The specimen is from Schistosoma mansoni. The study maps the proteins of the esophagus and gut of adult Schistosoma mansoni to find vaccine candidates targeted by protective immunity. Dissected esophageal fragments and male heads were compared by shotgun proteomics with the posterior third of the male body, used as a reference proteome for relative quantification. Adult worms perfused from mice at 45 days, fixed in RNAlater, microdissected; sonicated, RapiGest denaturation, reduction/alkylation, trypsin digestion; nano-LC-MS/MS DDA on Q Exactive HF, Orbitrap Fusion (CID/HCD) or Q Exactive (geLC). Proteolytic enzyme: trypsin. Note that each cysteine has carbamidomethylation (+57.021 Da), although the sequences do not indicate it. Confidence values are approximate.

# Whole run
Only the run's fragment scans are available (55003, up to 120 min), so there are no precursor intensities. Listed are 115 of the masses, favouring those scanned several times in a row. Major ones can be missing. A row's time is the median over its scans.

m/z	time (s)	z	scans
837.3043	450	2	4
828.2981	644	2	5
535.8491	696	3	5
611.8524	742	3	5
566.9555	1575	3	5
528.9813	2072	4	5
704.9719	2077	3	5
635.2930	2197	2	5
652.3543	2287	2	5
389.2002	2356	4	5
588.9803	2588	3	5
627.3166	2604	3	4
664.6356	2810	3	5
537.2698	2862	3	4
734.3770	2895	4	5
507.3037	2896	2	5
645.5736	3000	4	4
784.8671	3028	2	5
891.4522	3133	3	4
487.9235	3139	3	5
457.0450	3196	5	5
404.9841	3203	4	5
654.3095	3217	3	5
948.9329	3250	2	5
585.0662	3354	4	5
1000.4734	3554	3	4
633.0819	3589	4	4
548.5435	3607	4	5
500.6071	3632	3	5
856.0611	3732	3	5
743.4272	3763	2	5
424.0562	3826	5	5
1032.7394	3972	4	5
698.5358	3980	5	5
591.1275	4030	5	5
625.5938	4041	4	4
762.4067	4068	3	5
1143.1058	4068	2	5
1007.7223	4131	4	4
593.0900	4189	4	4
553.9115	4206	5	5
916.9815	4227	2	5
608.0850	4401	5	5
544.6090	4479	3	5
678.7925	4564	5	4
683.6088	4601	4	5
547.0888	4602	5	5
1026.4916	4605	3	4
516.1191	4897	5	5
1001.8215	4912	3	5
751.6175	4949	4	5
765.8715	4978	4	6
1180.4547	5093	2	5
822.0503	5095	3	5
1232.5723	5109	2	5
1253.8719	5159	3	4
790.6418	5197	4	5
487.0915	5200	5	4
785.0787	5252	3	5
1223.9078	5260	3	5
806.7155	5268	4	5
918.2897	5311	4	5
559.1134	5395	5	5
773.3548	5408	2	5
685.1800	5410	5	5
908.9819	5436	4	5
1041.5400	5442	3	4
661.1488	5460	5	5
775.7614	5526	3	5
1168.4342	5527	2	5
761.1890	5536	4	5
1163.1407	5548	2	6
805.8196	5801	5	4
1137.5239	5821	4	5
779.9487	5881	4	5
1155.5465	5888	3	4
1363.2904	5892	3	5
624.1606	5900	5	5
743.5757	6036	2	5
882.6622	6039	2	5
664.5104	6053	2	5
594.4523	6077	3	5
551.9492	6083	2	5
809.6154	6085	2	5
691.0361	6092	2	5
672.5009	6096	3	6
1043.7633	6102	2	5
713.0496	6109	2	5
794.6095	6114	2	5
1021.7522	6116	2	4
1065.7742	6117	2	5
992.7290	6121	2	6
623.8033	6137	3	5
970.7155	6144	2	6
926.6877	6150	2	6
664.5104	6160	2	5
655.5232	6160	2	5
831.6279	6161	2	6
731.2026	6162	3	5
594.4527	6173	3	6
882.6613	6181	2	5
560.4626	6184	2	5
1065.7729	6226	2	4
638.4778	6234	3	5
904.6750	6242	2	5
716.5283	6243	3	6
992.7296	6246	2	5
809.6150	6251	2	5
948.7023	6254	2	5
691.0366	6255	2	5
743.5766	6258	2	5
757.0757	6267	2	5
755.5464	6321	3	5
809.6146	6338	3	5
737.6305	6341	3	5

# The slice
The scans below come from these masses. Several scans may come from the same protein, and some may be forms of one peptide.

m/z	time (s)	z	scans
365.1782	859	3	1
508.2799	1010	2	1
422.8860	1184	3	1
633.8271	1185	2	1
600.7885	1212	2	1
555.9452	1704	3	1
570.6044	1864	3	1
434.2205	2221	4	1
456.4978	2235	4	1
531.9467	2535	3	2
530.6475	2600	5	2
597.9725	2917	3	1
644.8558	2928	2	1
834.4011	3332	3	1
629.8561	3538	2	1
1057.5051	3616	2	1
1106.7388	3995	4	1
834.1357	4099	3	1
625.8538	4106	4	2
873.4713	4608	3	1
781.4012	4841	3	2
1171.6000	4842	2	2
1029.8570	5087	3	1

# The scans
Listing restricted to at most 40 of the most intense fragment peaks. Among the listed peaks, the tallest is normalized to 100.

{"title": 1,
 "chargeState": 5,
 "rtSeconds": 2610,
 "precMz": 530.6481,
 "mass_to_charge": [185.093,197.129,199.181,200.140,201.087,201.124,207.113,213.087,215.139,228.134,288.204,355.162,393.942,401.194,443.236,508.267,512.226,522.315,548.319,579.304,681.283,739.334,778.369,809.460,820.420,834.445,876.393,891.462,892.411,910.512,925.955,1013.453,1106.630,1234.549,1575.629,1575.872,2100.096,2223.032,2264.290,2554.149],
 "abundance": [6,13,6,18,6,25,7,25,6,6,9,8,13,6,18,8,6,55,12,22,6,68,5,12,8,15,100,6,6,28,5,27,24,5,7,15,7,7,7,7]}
Shortlist:
1. ISDKVNYANPDQAGYHHCAFWR	0.90
Interpreted peaks: 508.267 y3, 579.304 y4, 739.334 y5, 876.393 y6, 1013.453 y7, 201.124 b2, 820.420 b7, 891.462 b8, 185.093 int. PD-CO, 213.087 int. PD
Probable second peptide in the scan: IGDSIPVTSTVPLHR (3+), giving 522.315 y4, 809.460 y7, 910.512 y8, 1106.630 y10

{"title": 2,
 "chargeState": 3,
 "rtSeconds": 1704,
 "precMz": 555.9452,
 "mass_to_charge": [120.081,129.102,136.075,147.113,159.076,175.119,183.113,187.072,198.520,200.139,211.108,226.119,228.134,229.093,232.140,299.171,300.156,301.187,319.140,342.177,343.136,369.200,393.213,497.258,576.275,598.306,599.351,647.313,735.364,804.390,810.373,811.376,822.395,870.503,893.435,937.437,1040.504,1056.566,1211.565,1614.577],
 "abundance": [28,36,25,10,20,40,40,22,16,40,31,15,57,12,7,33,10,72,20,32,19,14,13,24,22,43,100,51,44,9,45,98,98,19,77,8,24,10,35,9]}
Shortlist:
1. LNNIGNFASHTQGHR	0.99
Interpreted peaks: 175.119 y1, 369.200 y3, 497.258 y4, 598.306 y5, 735.364 y6, 822.395 y7, 893.435 y8, 1040.504 y9, 1211.565 y11, 228.134 b2, 342.177 b3, 804.390 y7-H2O, 211.108 b2-NH3, 200.139 a2, 159.076 int. AS, 229.093 int. NN, 319.140 int. GNF, 120.081 immonium F

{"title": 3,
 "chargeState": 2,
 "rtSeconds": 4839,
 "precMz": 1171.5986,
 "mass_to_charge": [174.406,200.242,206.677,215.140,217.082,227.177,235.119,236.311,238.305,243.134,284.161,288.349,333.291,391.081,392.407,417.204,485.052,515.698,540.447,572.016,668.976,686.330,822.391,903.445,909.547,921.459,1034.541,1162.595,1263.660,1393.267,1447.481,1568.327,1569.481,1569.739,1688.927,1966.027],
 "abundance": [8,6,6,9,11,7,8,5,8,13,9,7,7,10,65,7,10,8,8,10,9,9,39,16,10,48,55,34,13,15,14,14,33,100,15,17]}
Shortlist:
1. HPNLCTVVLQTSETTVTLIES	0.90
Interpreted peaks: 235.119 b2, 822.391 b7, 921.459 b8, 1034.541 b9, 1162.595 b10, 1263.660 b11, 217.082 y2-H2O, 903.445 b8-H2O

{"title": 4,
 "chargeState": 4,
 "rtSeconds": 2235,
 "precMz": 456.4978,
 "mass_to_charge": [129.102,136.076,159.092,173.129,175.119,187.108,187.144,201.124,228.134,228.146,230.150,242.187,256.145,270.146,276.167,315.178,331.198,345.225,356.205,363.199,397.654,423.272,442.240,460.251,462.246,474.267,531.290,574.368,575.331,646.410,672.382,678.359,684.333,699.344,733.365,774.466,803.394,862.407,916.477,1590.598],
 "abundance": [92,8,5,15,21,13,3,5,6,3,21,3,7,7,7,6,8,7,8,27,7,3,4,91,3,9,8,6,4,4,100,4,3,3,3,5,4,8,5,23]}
Shortlist:
1. TKTPDKPYTIFAPSTR	0.99
Interpreted peaks: 175.119 y1, 276.167 y2, 363.199 y3, 460.251 y4, 531.290 y5, 678.359 y6, 230.150 b2, 331.198 b3, 442.240 y4-H2O, 136.076 immonium Y

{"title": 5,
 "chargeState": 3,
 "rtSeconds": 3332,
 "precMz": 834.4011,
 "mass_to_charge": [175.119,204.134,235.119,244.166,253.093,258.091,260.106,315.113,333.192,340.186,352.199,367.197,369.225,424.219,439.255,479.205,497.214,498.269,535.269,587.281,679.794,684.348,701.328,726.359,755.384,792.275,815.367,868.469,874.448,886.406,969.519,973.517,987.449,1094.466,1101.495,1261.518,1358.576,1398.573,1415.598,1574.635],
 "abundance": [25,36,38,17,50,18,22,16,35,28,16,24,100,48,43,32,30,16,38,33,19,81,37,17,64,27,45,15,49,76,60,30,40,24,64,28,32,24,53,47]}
Shortlist:
1. VCKFPLEVLGPCNTANNYGYGK	0.99
Interpreted peaks: 204.134 y2, 367.197 y3, 424.219 y4, 587.281 y5, 701.328 y6, 815.367 y7, 886.406 y8, 987.449 y9, 1101.495 y10, 1261.518 y11, 1358.576 y12, 679.794 y12++, 1415.598 y13, 260.106 b2, 535.269 b4, 874.448 b7, 973.517 b8, 1398.573 y13-NH3, 258.091 int. PC, 315.113 int. GPC, 340.186 int. PLE, 439.255 int. PLEV
Probable second peptide in the scan: HPFDPPSGMQKPTVEDTSDDSVTLAWEPPR (4+), giving 175.119 y1, 235.119 b2, 369.225 y3, 497.214 b4, 498.269 y4, 684.348 y5, 755.384 y6, 868.469 y7, 969.519 y8, 1094.466 b10

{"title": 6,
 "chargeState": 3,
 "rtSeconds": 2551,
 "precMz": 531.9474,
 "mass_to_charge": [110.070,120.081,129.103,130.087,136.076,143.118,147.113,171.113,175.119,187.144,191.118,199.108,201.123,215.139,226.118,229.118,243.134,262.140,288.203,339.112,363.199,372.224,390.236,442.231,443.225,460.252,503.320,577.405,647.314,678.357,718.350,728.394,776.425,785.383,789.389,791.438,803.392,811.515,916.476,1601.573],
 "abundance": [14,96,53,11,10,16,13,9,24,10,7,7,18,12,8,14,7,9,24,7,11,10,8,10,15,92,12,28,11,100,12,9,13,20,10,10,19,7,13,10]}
Relative to scan 4, the neutral mass is about 229.14 Da lighter. Recurring here: that scan's y1, y3, y4 and y6.
Shortlist:
1. TPDKPYTIFAPSTR	0.99
Interpreted peaks: 175.119 y1, 363.199 y3, 460.252 y4, 678.357 y6, 791.438 y7, 199.108 b2, 442.231 b4, 803.392 b7, 916.476 b8, 443.225 y4-NH3, 785.383 b7-H2O, 171.113 a2, 187.144 int. TI-CO, 215.139 int. TI, 120.081 immonium F, 136.076 immonium Y

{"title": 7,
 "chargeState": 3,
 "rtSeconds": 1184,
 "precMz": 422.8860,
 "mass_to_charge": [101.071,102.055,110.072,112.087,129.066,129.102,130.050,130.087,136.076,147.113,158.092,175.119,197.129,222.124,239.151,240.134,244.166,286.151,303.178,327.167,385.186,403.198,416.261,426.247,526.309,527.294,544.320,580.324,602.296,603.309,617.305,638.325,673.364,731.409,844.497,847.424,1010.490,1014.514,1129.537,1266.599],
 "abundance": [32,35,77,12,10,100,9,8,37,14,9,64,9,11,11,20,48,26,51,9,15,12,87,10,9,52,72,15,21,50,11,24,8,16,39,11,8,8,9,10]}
Shortlist:
1. QKYSSEQLQR	0.99
Interpreted peaks: 175.119 y1, 303.178 y2, 416.261 y3, 544.320 y4, 673.364 y5, 847.424 y7, 1010.490 y8, 158.092 y1-NH3, 286.151 y2-NH3, 526.309 y4-H2O, 527.294 y4-NH3, 239.151 b2-H2O, 240.134 b2-NH3, 403.198 b3-NH3, 101.071 a1, 102.055 immonium E, 112.087 immonium R-NH3, 136.076 immonium Y

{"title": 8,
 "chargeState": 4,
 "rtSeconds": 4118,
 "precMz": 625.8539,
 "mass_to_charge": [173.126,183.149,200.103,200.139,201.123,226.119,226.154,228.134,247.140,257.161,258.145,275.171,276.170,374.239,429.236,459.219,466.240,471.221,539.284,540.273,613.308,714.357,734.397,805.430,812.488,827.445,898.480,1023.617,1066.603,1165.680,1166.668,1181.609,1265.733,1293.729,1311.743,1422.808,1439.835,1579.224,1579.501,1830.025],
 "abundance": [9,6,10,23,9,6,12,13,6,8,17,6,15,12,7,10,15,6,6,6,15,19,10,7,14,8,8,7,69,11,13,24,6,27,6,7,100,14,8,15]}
Shortlist:
1. TGAQSLLDFKPGLGFRPLLDVQK	0.60
Interpreted peaks: 275.171 y2, 374.239 y3, 812.488 y7, 1439.835 y13, 1830.025 y16, 257.161 y2-H2O, 258.145 y2-NH3, 1422.808 y13-NH3, 540.273 b6-H2O, 228.134 int. GLG, 429.236 int. SLLD

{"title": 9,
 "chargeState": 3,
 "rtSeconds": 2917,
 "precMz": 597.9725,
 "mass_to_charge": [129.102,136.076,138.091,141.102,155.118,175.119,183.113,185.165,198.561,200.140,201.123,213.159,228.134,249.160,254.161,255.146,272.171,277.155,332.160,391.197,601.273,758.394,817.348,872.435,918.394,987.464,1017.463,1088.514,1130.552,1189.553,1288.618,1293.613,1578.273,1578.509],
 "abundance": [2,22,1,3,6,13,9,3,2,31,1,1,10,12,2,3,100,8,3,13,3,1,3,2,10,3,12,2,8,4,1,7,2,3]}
Shortlist:
1. NLYLVTTDNGWKDPR	0.99
Interpreted peaks: 175.119 y1, 272.171 y2, 758.394 y6, 872.435 y7, 987.464 y8, 1088.514 y9, 1189.553 y10, 1288.618 y11, 228.134 b2, 391.197 b3, 254.161 y2-H2O, 255.146 y2-NH3, 200.140 a2, 183.113 int. VT-H2O, 185.165 int. LV-CO, 201.123 int. VT, 213.159 int. LV, 249.160 int. LY-CO, 277.155 int. LY, 136.076 immonium Y

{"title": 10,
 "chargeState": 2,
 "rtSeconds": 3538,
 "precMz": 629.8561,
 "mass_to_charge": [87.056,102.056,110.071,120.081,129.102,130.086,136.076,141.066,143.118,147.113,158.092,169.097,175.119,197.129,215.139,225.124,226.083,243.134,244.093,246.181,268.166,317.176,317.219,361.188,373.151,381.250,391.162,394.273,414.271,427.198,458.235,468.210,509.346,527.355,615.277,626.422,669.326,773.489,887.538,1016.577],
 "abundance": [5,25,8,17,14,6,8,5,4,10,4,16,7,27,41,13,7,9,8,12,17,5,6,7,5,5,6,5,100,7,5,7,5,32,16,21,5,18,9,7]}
Shortlist:
1. ELENFVLPAVK	0.99
Interpreted peaks: 147.113 y1, 246.181 y2, 317.219 y3, 414.271 y4, 527.355 y5, 626.422 y6, 773.489 y7, 887.538 y8, 1016.577 y9, 243.134 b2, 129.102 y1-H2O, 130.086 y1-NH3, 225.124 b2-H2O, 468.210 b4-H2O, 615.277 b5-H2O, 102.056 a1, 215.139 a2, 169.097 int. PA, 226.083 int. EN-H2O, 244.093 int. EN, 268.166 int. PAV, 361.188 int. NFV, 373.151 int. ENF-H2O, 381.250 int. VLPA, 391.162 int. ENF, 87.056 immonium N, 120.081 immonium F

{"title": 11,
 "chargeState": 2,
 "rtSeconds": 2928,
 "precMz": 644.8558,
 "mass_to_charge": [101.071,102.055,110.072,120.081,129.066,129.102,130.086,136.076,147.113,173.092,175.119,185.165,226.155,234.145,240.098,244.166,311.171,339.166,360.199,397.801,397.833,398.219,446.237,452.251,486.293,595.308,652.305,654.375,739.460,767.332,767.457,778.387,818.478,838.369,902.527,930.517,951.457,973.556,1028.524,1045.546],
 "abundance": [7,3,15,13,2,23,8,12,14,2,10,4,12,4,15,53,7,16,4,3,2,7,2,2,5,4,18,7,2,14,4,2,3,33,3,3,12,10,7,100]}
Shortlist:
1. RIPTWIYDPK	0.99
Interpreted peaks: 147.113 y1, 244.166 y2, 654.375 b5, 767.457 b6, 930.517 b7, 1045.546 b8, 129.102 y1-H2O, 130.086 y1-NH3, 226.155 y2-H2O, 1028.524 b8-NH3, 739.460 a6, 902.527 a7, 136.076 immonium Y

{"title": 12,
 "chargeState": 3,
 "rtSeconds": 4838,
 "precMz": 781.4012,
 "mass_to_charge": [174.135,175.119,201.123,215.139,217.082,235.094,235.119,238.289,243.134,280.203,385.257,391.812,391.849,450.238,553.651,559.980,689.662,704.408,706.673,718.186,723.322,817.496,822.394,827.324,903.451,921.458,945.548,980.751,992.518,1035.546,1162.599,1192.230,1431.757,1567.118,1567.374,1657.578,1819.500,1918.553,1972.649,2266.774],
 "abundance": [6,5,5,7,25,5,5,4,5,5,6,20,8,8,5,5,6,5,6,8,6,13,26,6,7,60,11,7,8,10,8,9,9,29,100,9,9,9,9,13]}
The same neutral mass as scan 3, at another charge and at about the same time. Shared peaks include that scan's b2, b7, b8 and b10.
Shortlist:
1. HPNLCTVVLQTSETTVTLIES	0.90
Interpreted peaks: 235.094 y2, 992.518 y9, 235.119 b2, 723.322 b6, 822.394 b7, 921.458 b8, 1162.599 b10, 217.082 y2-H2O, 903.451 b8-H2O

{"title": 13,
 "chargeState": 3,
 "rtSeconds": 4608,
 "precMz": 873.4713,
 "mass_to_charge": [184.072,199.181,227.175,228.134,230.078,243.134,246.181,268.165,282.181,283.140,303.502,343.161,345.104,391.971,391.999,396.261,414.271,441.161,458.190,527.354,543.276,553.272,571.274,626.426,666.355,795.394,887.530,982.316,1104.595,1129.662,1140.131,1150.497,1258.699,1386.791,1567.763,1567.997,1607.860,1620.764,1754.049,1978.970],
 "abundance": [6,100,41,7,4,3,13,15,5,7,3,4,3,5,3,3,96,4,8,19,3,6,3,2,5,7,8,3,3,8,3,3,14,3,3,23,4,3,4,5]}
Relative to scan 10, this peptide measures about 1359.69 Da heavier. Recurring here: scan 10's y2, y4, y5, y6 and y8.
Shortlist:
1. IIINDDLNTGYKELENFVLPAVK	0.90
Interpreted peaks: 246.181 y2, 414.271 y4, 527.354 y5, 626.426 y6, 887.530 y8, 1129.662 y10, 1258.699 y11, 1386.791 y12, 227.175 b2, 396.261 y4-H2O, 199.181 a2, 228.134 int. IN, 230.078 int. ND, 243.134 int. EL, 268.165 int. PAV, 282.181 int. LPA, 343.161 int. IND, 345.104 int. NDD, 458.190 int. INDD

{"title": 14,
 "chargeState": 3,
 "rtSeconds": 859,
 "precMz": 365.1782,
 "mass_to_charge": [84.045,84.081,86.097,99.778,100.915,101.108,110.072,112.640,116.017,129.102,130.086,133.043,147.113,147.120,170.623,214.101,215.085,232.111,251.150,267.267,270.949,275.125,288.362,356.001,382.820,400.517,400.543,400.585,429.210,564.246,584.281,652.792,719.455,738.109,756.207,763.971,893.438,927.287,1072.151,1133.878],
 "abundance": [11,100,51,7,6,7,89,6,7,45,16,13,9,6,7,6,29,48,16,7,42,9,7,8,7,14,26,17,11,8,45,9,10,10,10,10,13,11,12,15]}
Shortlist: unknown

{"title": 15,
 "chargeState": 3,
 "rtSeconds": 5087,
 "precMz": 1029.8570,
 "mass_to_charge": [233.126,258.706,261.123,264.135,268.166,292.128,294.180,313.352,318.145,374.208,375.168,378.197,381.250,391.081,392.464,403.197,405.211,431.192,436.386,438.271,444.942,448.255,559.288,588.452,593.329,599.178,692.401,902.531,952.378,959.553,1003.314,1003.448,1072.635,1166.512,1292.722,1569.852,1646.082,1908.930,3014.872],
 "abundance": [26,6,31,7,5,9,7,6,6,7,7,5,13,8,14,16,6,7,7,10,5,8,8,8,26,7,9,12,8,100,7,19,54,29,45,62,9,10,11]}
Shortlist:
1. QYGVFSSAYYPYLGQAGYLGPIVAVEFK	0.90
Interpreted peaks: 294.180 y2, 593.329 y5, 692.401 y6, 902.531 y8, 959.553 y9, 1072.635 y10, 1292.722 y12, 292.128 b2, 1003.448 b9, 1166.512 b10, 405.211 y3-H2O, 431.192 b4-NH3, 264.135 a2, 233.126 int. YP-CO, 261.123 int. YP, 268.166 int. LGP, 374.208 int. PYL, 381.250 int. LGPI, 559.288 int. PYLGQ

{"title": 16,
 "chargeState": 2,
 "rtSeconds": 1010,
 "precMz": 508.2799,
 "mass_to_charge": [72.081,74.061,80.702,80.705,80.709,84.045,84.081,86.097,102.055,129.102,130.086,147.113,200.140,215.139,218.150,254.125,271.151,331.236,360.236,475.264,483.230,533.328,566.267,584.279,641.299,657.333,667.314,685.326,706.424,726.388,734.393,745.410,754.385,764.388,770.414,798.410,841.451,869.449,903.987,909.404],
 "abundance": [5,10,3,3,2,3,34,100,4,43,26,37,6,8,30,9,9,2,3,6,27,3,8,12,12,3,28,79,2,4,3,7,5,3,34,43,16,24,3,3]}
Shortlist:
1. NRPDTTIAK	0.99
Interpreted peaks: 147.113 y1, 218.150 y2, 331.236 y3, 533.328 y5, 745.410 y7, 271.151 b2, 483.230 b4, 584.279 b5, 685.326 b6, 798.410 b7, 869.449 b8, 129.102 y1-H2O, 130.086 y1-NH3, 200.140 y2-H2O, 254.125 b2-NH3, 566.267 b5-H2O, 667.314 b6-H2O, 657.333 a6, 770.414 a7, 841.451 a8, 215.139 int. TI, 74.061 immonium T, 84.081 immonium K-NH3, 86.097 immonium L/I

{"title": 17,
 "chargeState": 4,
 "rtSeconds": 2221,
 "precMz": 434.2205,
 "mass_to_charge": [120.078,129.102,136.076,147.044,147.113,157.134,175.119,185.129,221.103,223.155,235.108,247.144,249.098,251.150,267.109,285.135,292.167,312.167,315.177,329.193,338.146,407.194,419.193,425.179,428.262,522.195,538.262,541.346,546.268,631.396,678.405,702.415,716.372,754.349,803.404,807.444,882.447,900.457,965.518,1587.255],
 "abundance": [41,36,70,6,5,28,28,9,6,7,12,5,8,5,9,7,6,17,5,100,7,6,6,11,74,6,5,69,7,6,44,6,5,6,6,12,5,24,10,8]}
Shortlist:
1. YKDFTNSAEHIVPGR	0.99
Interpreted peaks: 175.119 y1, 329.193 y3, 428.262 y4, 541.346 y5, 678.405 y6, 807.444 y7, 965.518 y9, 292.167 b2, 407.194 b3, 312.167 y3-NH3, 223.155 int. HI-CO, 249.098 int. EH-H2O, 251.150 int. HI, 267.109 int. EH, 338.146 int. AEH, 425.179 int. SAEH, 120.078 immonium F, 136.076 immonium Y

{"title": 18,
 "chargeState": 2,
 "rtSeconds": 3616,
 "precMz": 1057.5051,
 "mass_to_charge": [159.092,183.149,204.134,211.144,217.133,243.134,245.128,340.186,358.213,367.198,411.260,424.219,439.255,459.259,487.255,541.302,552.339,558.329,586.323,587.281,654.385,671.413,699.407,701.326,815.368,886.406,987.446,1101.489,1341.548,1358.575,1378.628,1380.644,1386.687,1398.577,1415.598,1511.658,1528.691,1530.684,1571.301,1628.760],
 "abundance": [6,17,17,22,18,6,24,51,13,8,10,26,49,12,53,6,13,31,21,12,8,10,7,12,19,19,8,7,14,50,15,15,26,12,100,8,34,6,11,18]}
Relative to scan 5, the neutral mass is about 387.19 Da lighter. Shared peaks include scan 5's y5, y6, y7, y8, y9, y10, y12 and y13. Moved by the same mass: that scan's b7 to 487.255 (b4 here), b8 to 586.323 (b5 here).
Shortlist:
1. FPLEVLGPCNTANNYGYGK	0.99
Interpreted peaks: 204.134 y2, 367.198 y3, 424.219 y4, 587.281 y5, 701.326 y6, 815.368 y7, 886.406 y8, 987.446 y9, 1101.489 y10, 1358.575 y12, 1415.598 y13, 1528.691 y14, 245.128 b2, 358.213 b3, 487.255 b4, 586.323 b5, 699.407 b6, 1341.548 y12-NH3, 1398.577 y13-NH3, 1511.658 y14-NH3, 217.133 a2, 459.259 a4, 558.329 a5, 671.413 a6, 183.149 int. PL-CO, 211.144 int. PL, 243.134 int. LE, 340.186 int. PLE, 439.255 int. PLEV, 552.339 int. PLEVL

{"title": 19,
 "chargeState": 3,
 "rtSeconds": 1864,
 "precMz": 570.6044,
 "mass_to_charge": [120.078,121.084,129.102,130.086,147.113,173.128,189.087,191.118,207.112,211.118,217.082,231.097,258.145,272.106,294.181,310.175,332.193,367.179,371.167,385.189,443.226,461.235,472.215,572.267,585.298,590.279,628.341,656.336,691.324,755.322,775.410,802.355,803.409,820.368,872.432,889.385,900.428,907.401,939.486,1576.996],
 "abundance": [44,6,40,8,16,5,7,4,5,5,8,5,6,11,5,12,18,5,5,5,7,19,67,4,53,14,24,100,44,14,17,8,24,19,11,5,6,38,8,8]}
Shortlist:
1. AREDIAFSETEEGQK	0.99
Interpreted peaks: 147.113 y1, 332.193 y3, 461.235 y4, 590.279 y5, 691.324 y6, 820.368 y7, 907.401 y8, 472.215 b4, 585.298 b5, 656.336 b6, 803.409 b7, 129.102 y1-H2O, 130.086 y1-NH3, 258.145 y2-NH3, 443.226 y4-H2O, 572.267 y5-H2O, 802.355 y7-H2O, 889.385 y8-H2O, 211.118 b2-NH3, 872.432 b8-H2O, 628.341 a6, 775.410 a7, 189.087 int. SE-CO, 217.082 int. SE, 231.097 int. ET

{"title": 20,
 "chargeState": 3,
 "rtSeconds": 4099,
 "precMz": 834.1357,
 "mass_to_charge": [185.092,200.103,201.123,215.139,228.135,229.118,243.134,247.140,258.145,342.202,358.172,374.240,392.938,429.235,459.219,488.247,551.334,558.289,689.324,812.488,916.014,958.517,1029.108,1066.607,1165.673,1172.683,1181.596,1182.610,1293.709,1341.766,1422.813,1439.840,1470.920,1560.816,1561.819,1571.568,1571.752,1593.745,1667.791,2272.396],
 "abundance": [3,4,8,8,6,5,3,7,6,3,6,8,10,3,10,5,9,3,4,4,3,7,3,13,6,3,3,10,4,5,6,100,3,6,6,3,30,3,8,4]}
Shortlist:
1. TGAQSLLDFKPGLGFRPLLDVQK	0.90
Interpreted peaks: 374.240 y3, 812.488 y7, 1172.683 y10, 1439.840 y13, 358.172 b4, 558.289 b6, 258.145 y2-NH3, 1422.813 y13-NH3, 228.135 int. GLG, 429.235 int. SLLD
Probable second peptide in the scan: ELVQADLLDGCDSLLVAHHMSELVSNPSER (4+), giving 243.134 b2, 342.202 b3, 488.247 y4, 689.324 y6, 1593.745 y14

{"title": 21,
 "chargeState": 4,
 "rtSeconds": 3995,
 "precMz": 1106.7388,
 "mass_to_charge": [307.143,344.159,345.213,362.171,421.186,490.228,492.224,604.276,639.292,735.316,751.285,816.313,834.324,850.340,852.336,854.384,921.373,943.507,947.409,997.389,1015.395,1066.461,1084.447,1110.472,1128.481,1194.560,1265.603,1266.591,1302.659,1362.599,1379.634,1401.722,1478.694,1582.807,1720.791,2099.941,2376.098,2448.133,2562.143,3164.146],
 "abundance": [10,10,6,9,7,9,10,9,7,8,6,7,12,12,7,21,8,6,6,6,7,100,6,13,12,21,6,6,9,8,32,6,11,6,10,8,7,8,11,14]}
Shortlist:
1. YSADDAQTYLPYTQNMDAYLDTYNQVNAKPDSQFANCK	0.90
Interpreted peaks: 307.143 y2, 421.186 y3, 492.224 y4, 639.292 y5, 854.384 y7, 1066.461 y9, 1194.560 y10, 1265.603 y11, 1379.634 y12, 1478.694 y13, 1720.791 y15, 2099.941 y18, 2376.098 y20, 2562.143 y22, 751.285 b7, 852.336 b8, 1015.395 b9, 1128.481 b10, 1362.599 y12-NH3, 834.324 b8-H2O, 997.389 b9-H2O, 1110.472 b10-H2O, 344.159 int. TQN, 362.171 int. PYT, 490.228 int. PYTQ, 604.276 int. PYTQN, 735.316 int. PYTQNM

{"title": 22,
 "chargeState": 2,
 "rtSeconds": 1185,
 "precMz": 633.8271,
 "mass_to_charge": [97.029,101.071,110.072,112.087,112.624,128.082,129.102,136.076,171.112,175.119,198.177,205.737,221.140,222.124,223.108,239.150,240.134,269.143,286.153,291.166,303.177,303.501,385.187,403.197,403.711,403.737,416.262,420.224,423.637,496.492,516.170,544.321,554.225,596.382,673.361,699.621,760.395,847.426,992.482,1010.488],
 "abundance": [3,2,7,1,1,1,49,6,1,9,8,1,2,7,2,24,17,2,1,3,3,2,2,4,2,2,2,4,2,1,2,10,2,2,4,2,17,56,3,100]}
Same neutral mass as scan 7, in a different charge state and at about the same time. Shared peaks include scan 7's y1, y2, y3, y4, y5, y7 and y8.
Shortlist:
1. QKYSSEQLQR	0.99
Interpreted peaks: 175.119 y1, 303.177 y2, 416.262 y3, 544.321 y4, 673.361 y5, 760.395 y6, 847.426 y7, 1010.488 y8, 420.224 b3, 286.153 y2-NH3, 992.482 y8-H2O, 239.150 b2-H2O, 240.134 b2-NH3, 403.197 b3-NH3, 101.071 a1, 112.087 immonium R-NH3, 136.076 immonium Y

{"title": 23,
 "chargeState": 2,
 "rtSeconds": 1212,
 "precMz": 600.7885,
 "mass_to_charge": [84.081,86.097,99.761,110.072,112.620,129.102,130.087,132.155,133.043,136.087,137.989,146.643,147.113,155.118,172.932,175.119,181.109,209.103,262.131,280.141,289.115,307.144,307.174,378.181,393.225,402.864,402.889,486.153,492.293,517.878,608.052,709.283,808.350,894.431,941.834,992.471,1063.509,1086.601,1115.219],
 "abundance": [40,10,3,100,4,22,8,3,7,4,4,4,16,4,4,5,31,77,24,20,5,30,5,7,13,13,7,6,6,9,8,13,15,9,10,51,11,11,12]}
Shortlist:
1. HAAIVSDEACK	0.99
Interpreted peaks: 147.113 y1, 307.144 y2, 378.181 y3, 709.283 y6, 808.350 y7, 992.471 y9, 1063.509 y10, 209.103 b2, 280.141 b3, 393.225 b4, 492.293 b5, 894.431 b9, 129.102 y1-H2O, 130.087 y1-NH3, 262.131 b3-H2O, 181.109 a2, 84.081 immonium K-NH3, 86.097 immonium L/I, 110.072 immonium H, 133.043 immonium C(cam)

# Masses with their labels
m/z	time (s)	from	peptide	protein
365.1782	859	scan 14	unlabelled	-
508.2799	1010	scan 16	NRPDTTIAK	Gynecophoral canal protein (A0A3Q0KVH0)
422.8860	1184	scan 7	QKYSSEQLQR	Gynecophoral canal protein (A0A3Q0KVH0)
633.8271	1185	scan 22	QKYSSEQLQR	Gynecophoral canal protein (A0A3Q0KVH0)
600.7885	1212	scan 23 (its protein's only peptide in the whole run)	HAAIVSDEACK	Transmembrane gtpase mfn (Mitofusin 1) (Fzo homolog), putative (G4LUE8) (rests on one peptide)
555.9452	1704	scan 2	LNNIGNFASHTQGHR	Gynecophoral canal protein (A0A3Q0KVH0)
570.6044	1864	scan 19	AREDIAFSETEEGQK	guanylate kinase (A0A5K4F2K4)
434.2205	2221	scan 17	YKDFTNSAEHIVPGR	Gynecophoral canal protein (A0A3Q0KVH0)
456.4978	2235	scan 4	TKTPDKPYTIFAPSTR	Gynecophoral canal protein (A0A3Q0KVH0)
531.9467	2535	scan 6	TPDKPYTIFAPSTR	Gynecophoral canal protein (A0A3Q0KVH0)
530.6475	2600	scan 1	ISDKVNYANPDQAGYHHCAFWR	Gynecophoral canal protein (A0A3Q0KVH0)
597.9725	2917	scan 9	NLYLVTTDNGWKDPR	Gynecophoral canal protein (A0A3Q0KVH0)
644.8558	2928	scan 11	RIPTWIYDPK	Sodium/potassium ATPase1 beta subunit (C4PY08)
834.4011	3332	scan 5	VCKFPLEVLGPCNTANNYGYGK	Sodium/potassium ATPase1 beta subunit (C4PY08)
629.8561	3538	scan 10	ELENFVLPAVK	guanylate kinase (A0A5K4F2K4)
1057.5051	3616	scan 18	FPLEVLGPCNTANNYGYGK	Sodium/potassium ATPase1 beta subunit (C4PY08)
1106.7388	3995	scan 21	YSADDAQTYLPYTQNMDAYLDTYNQVNAKPDSQFANCK	Sodium/potassium ATPase1 beta subunit (C4PY08)
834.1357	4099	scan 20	TGAQSLLDFKPGLGFRPLLDVQK	Sodium/potassium ATPase1 beta subunit (C4PY08)
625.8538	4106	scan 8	TGAQSLLDFKPGLGFRPLLDVQK (uncertain)	Sodium/potassium ATPase1 beta subunit (C4PY08), if the peptide is right
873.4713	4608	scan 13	IIINDDLNTGYKELENFVLPAVK	guanylate kinase (A0A5K4F2K4)
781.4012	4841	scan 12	HPNLCTVVLQTSETTVTLIES	Gynecophoral canal protein (A0A3Q0KVH0)
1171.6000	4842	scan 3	HPNLCTVVLQTSETTVTLIES	Gynecophoral canal protein (A0A3Q0KVH0)
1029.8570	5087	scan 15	QYGVFSSAYYPYLGQAGYLGPIVAVEFK	Sodium/potassium ATPase1 beta subunit (C4PY08)

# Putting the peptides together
- Scans 1, 2, 3, 4, 6, 7, 9, 12, 16, 17 and 22: 9 peptides of Gynecophoral canal protein (A0A3Q0KVH0). These scans cover residues 35-56, 142-157, 162-176, 293-302, 469-483, 546-554, 574-588 and 740-760 of its 760 residues.
- Scans 5, 11, 15, 18, 20 and 21: 6 peptides of Sodium/potassium ATPase1 beta subunit (C4PY08). These scans cover residues 20-29, 79-101, 106-143, 155-176 and 234-261 of its 293 residues. Scan 8 may belong here too.
- Scans 10, 13 and 19: 3 peptides of guanylate kinase (A0A5K4F2K4). These scans cover residues 154-168 and 173-195 of its 201 residues.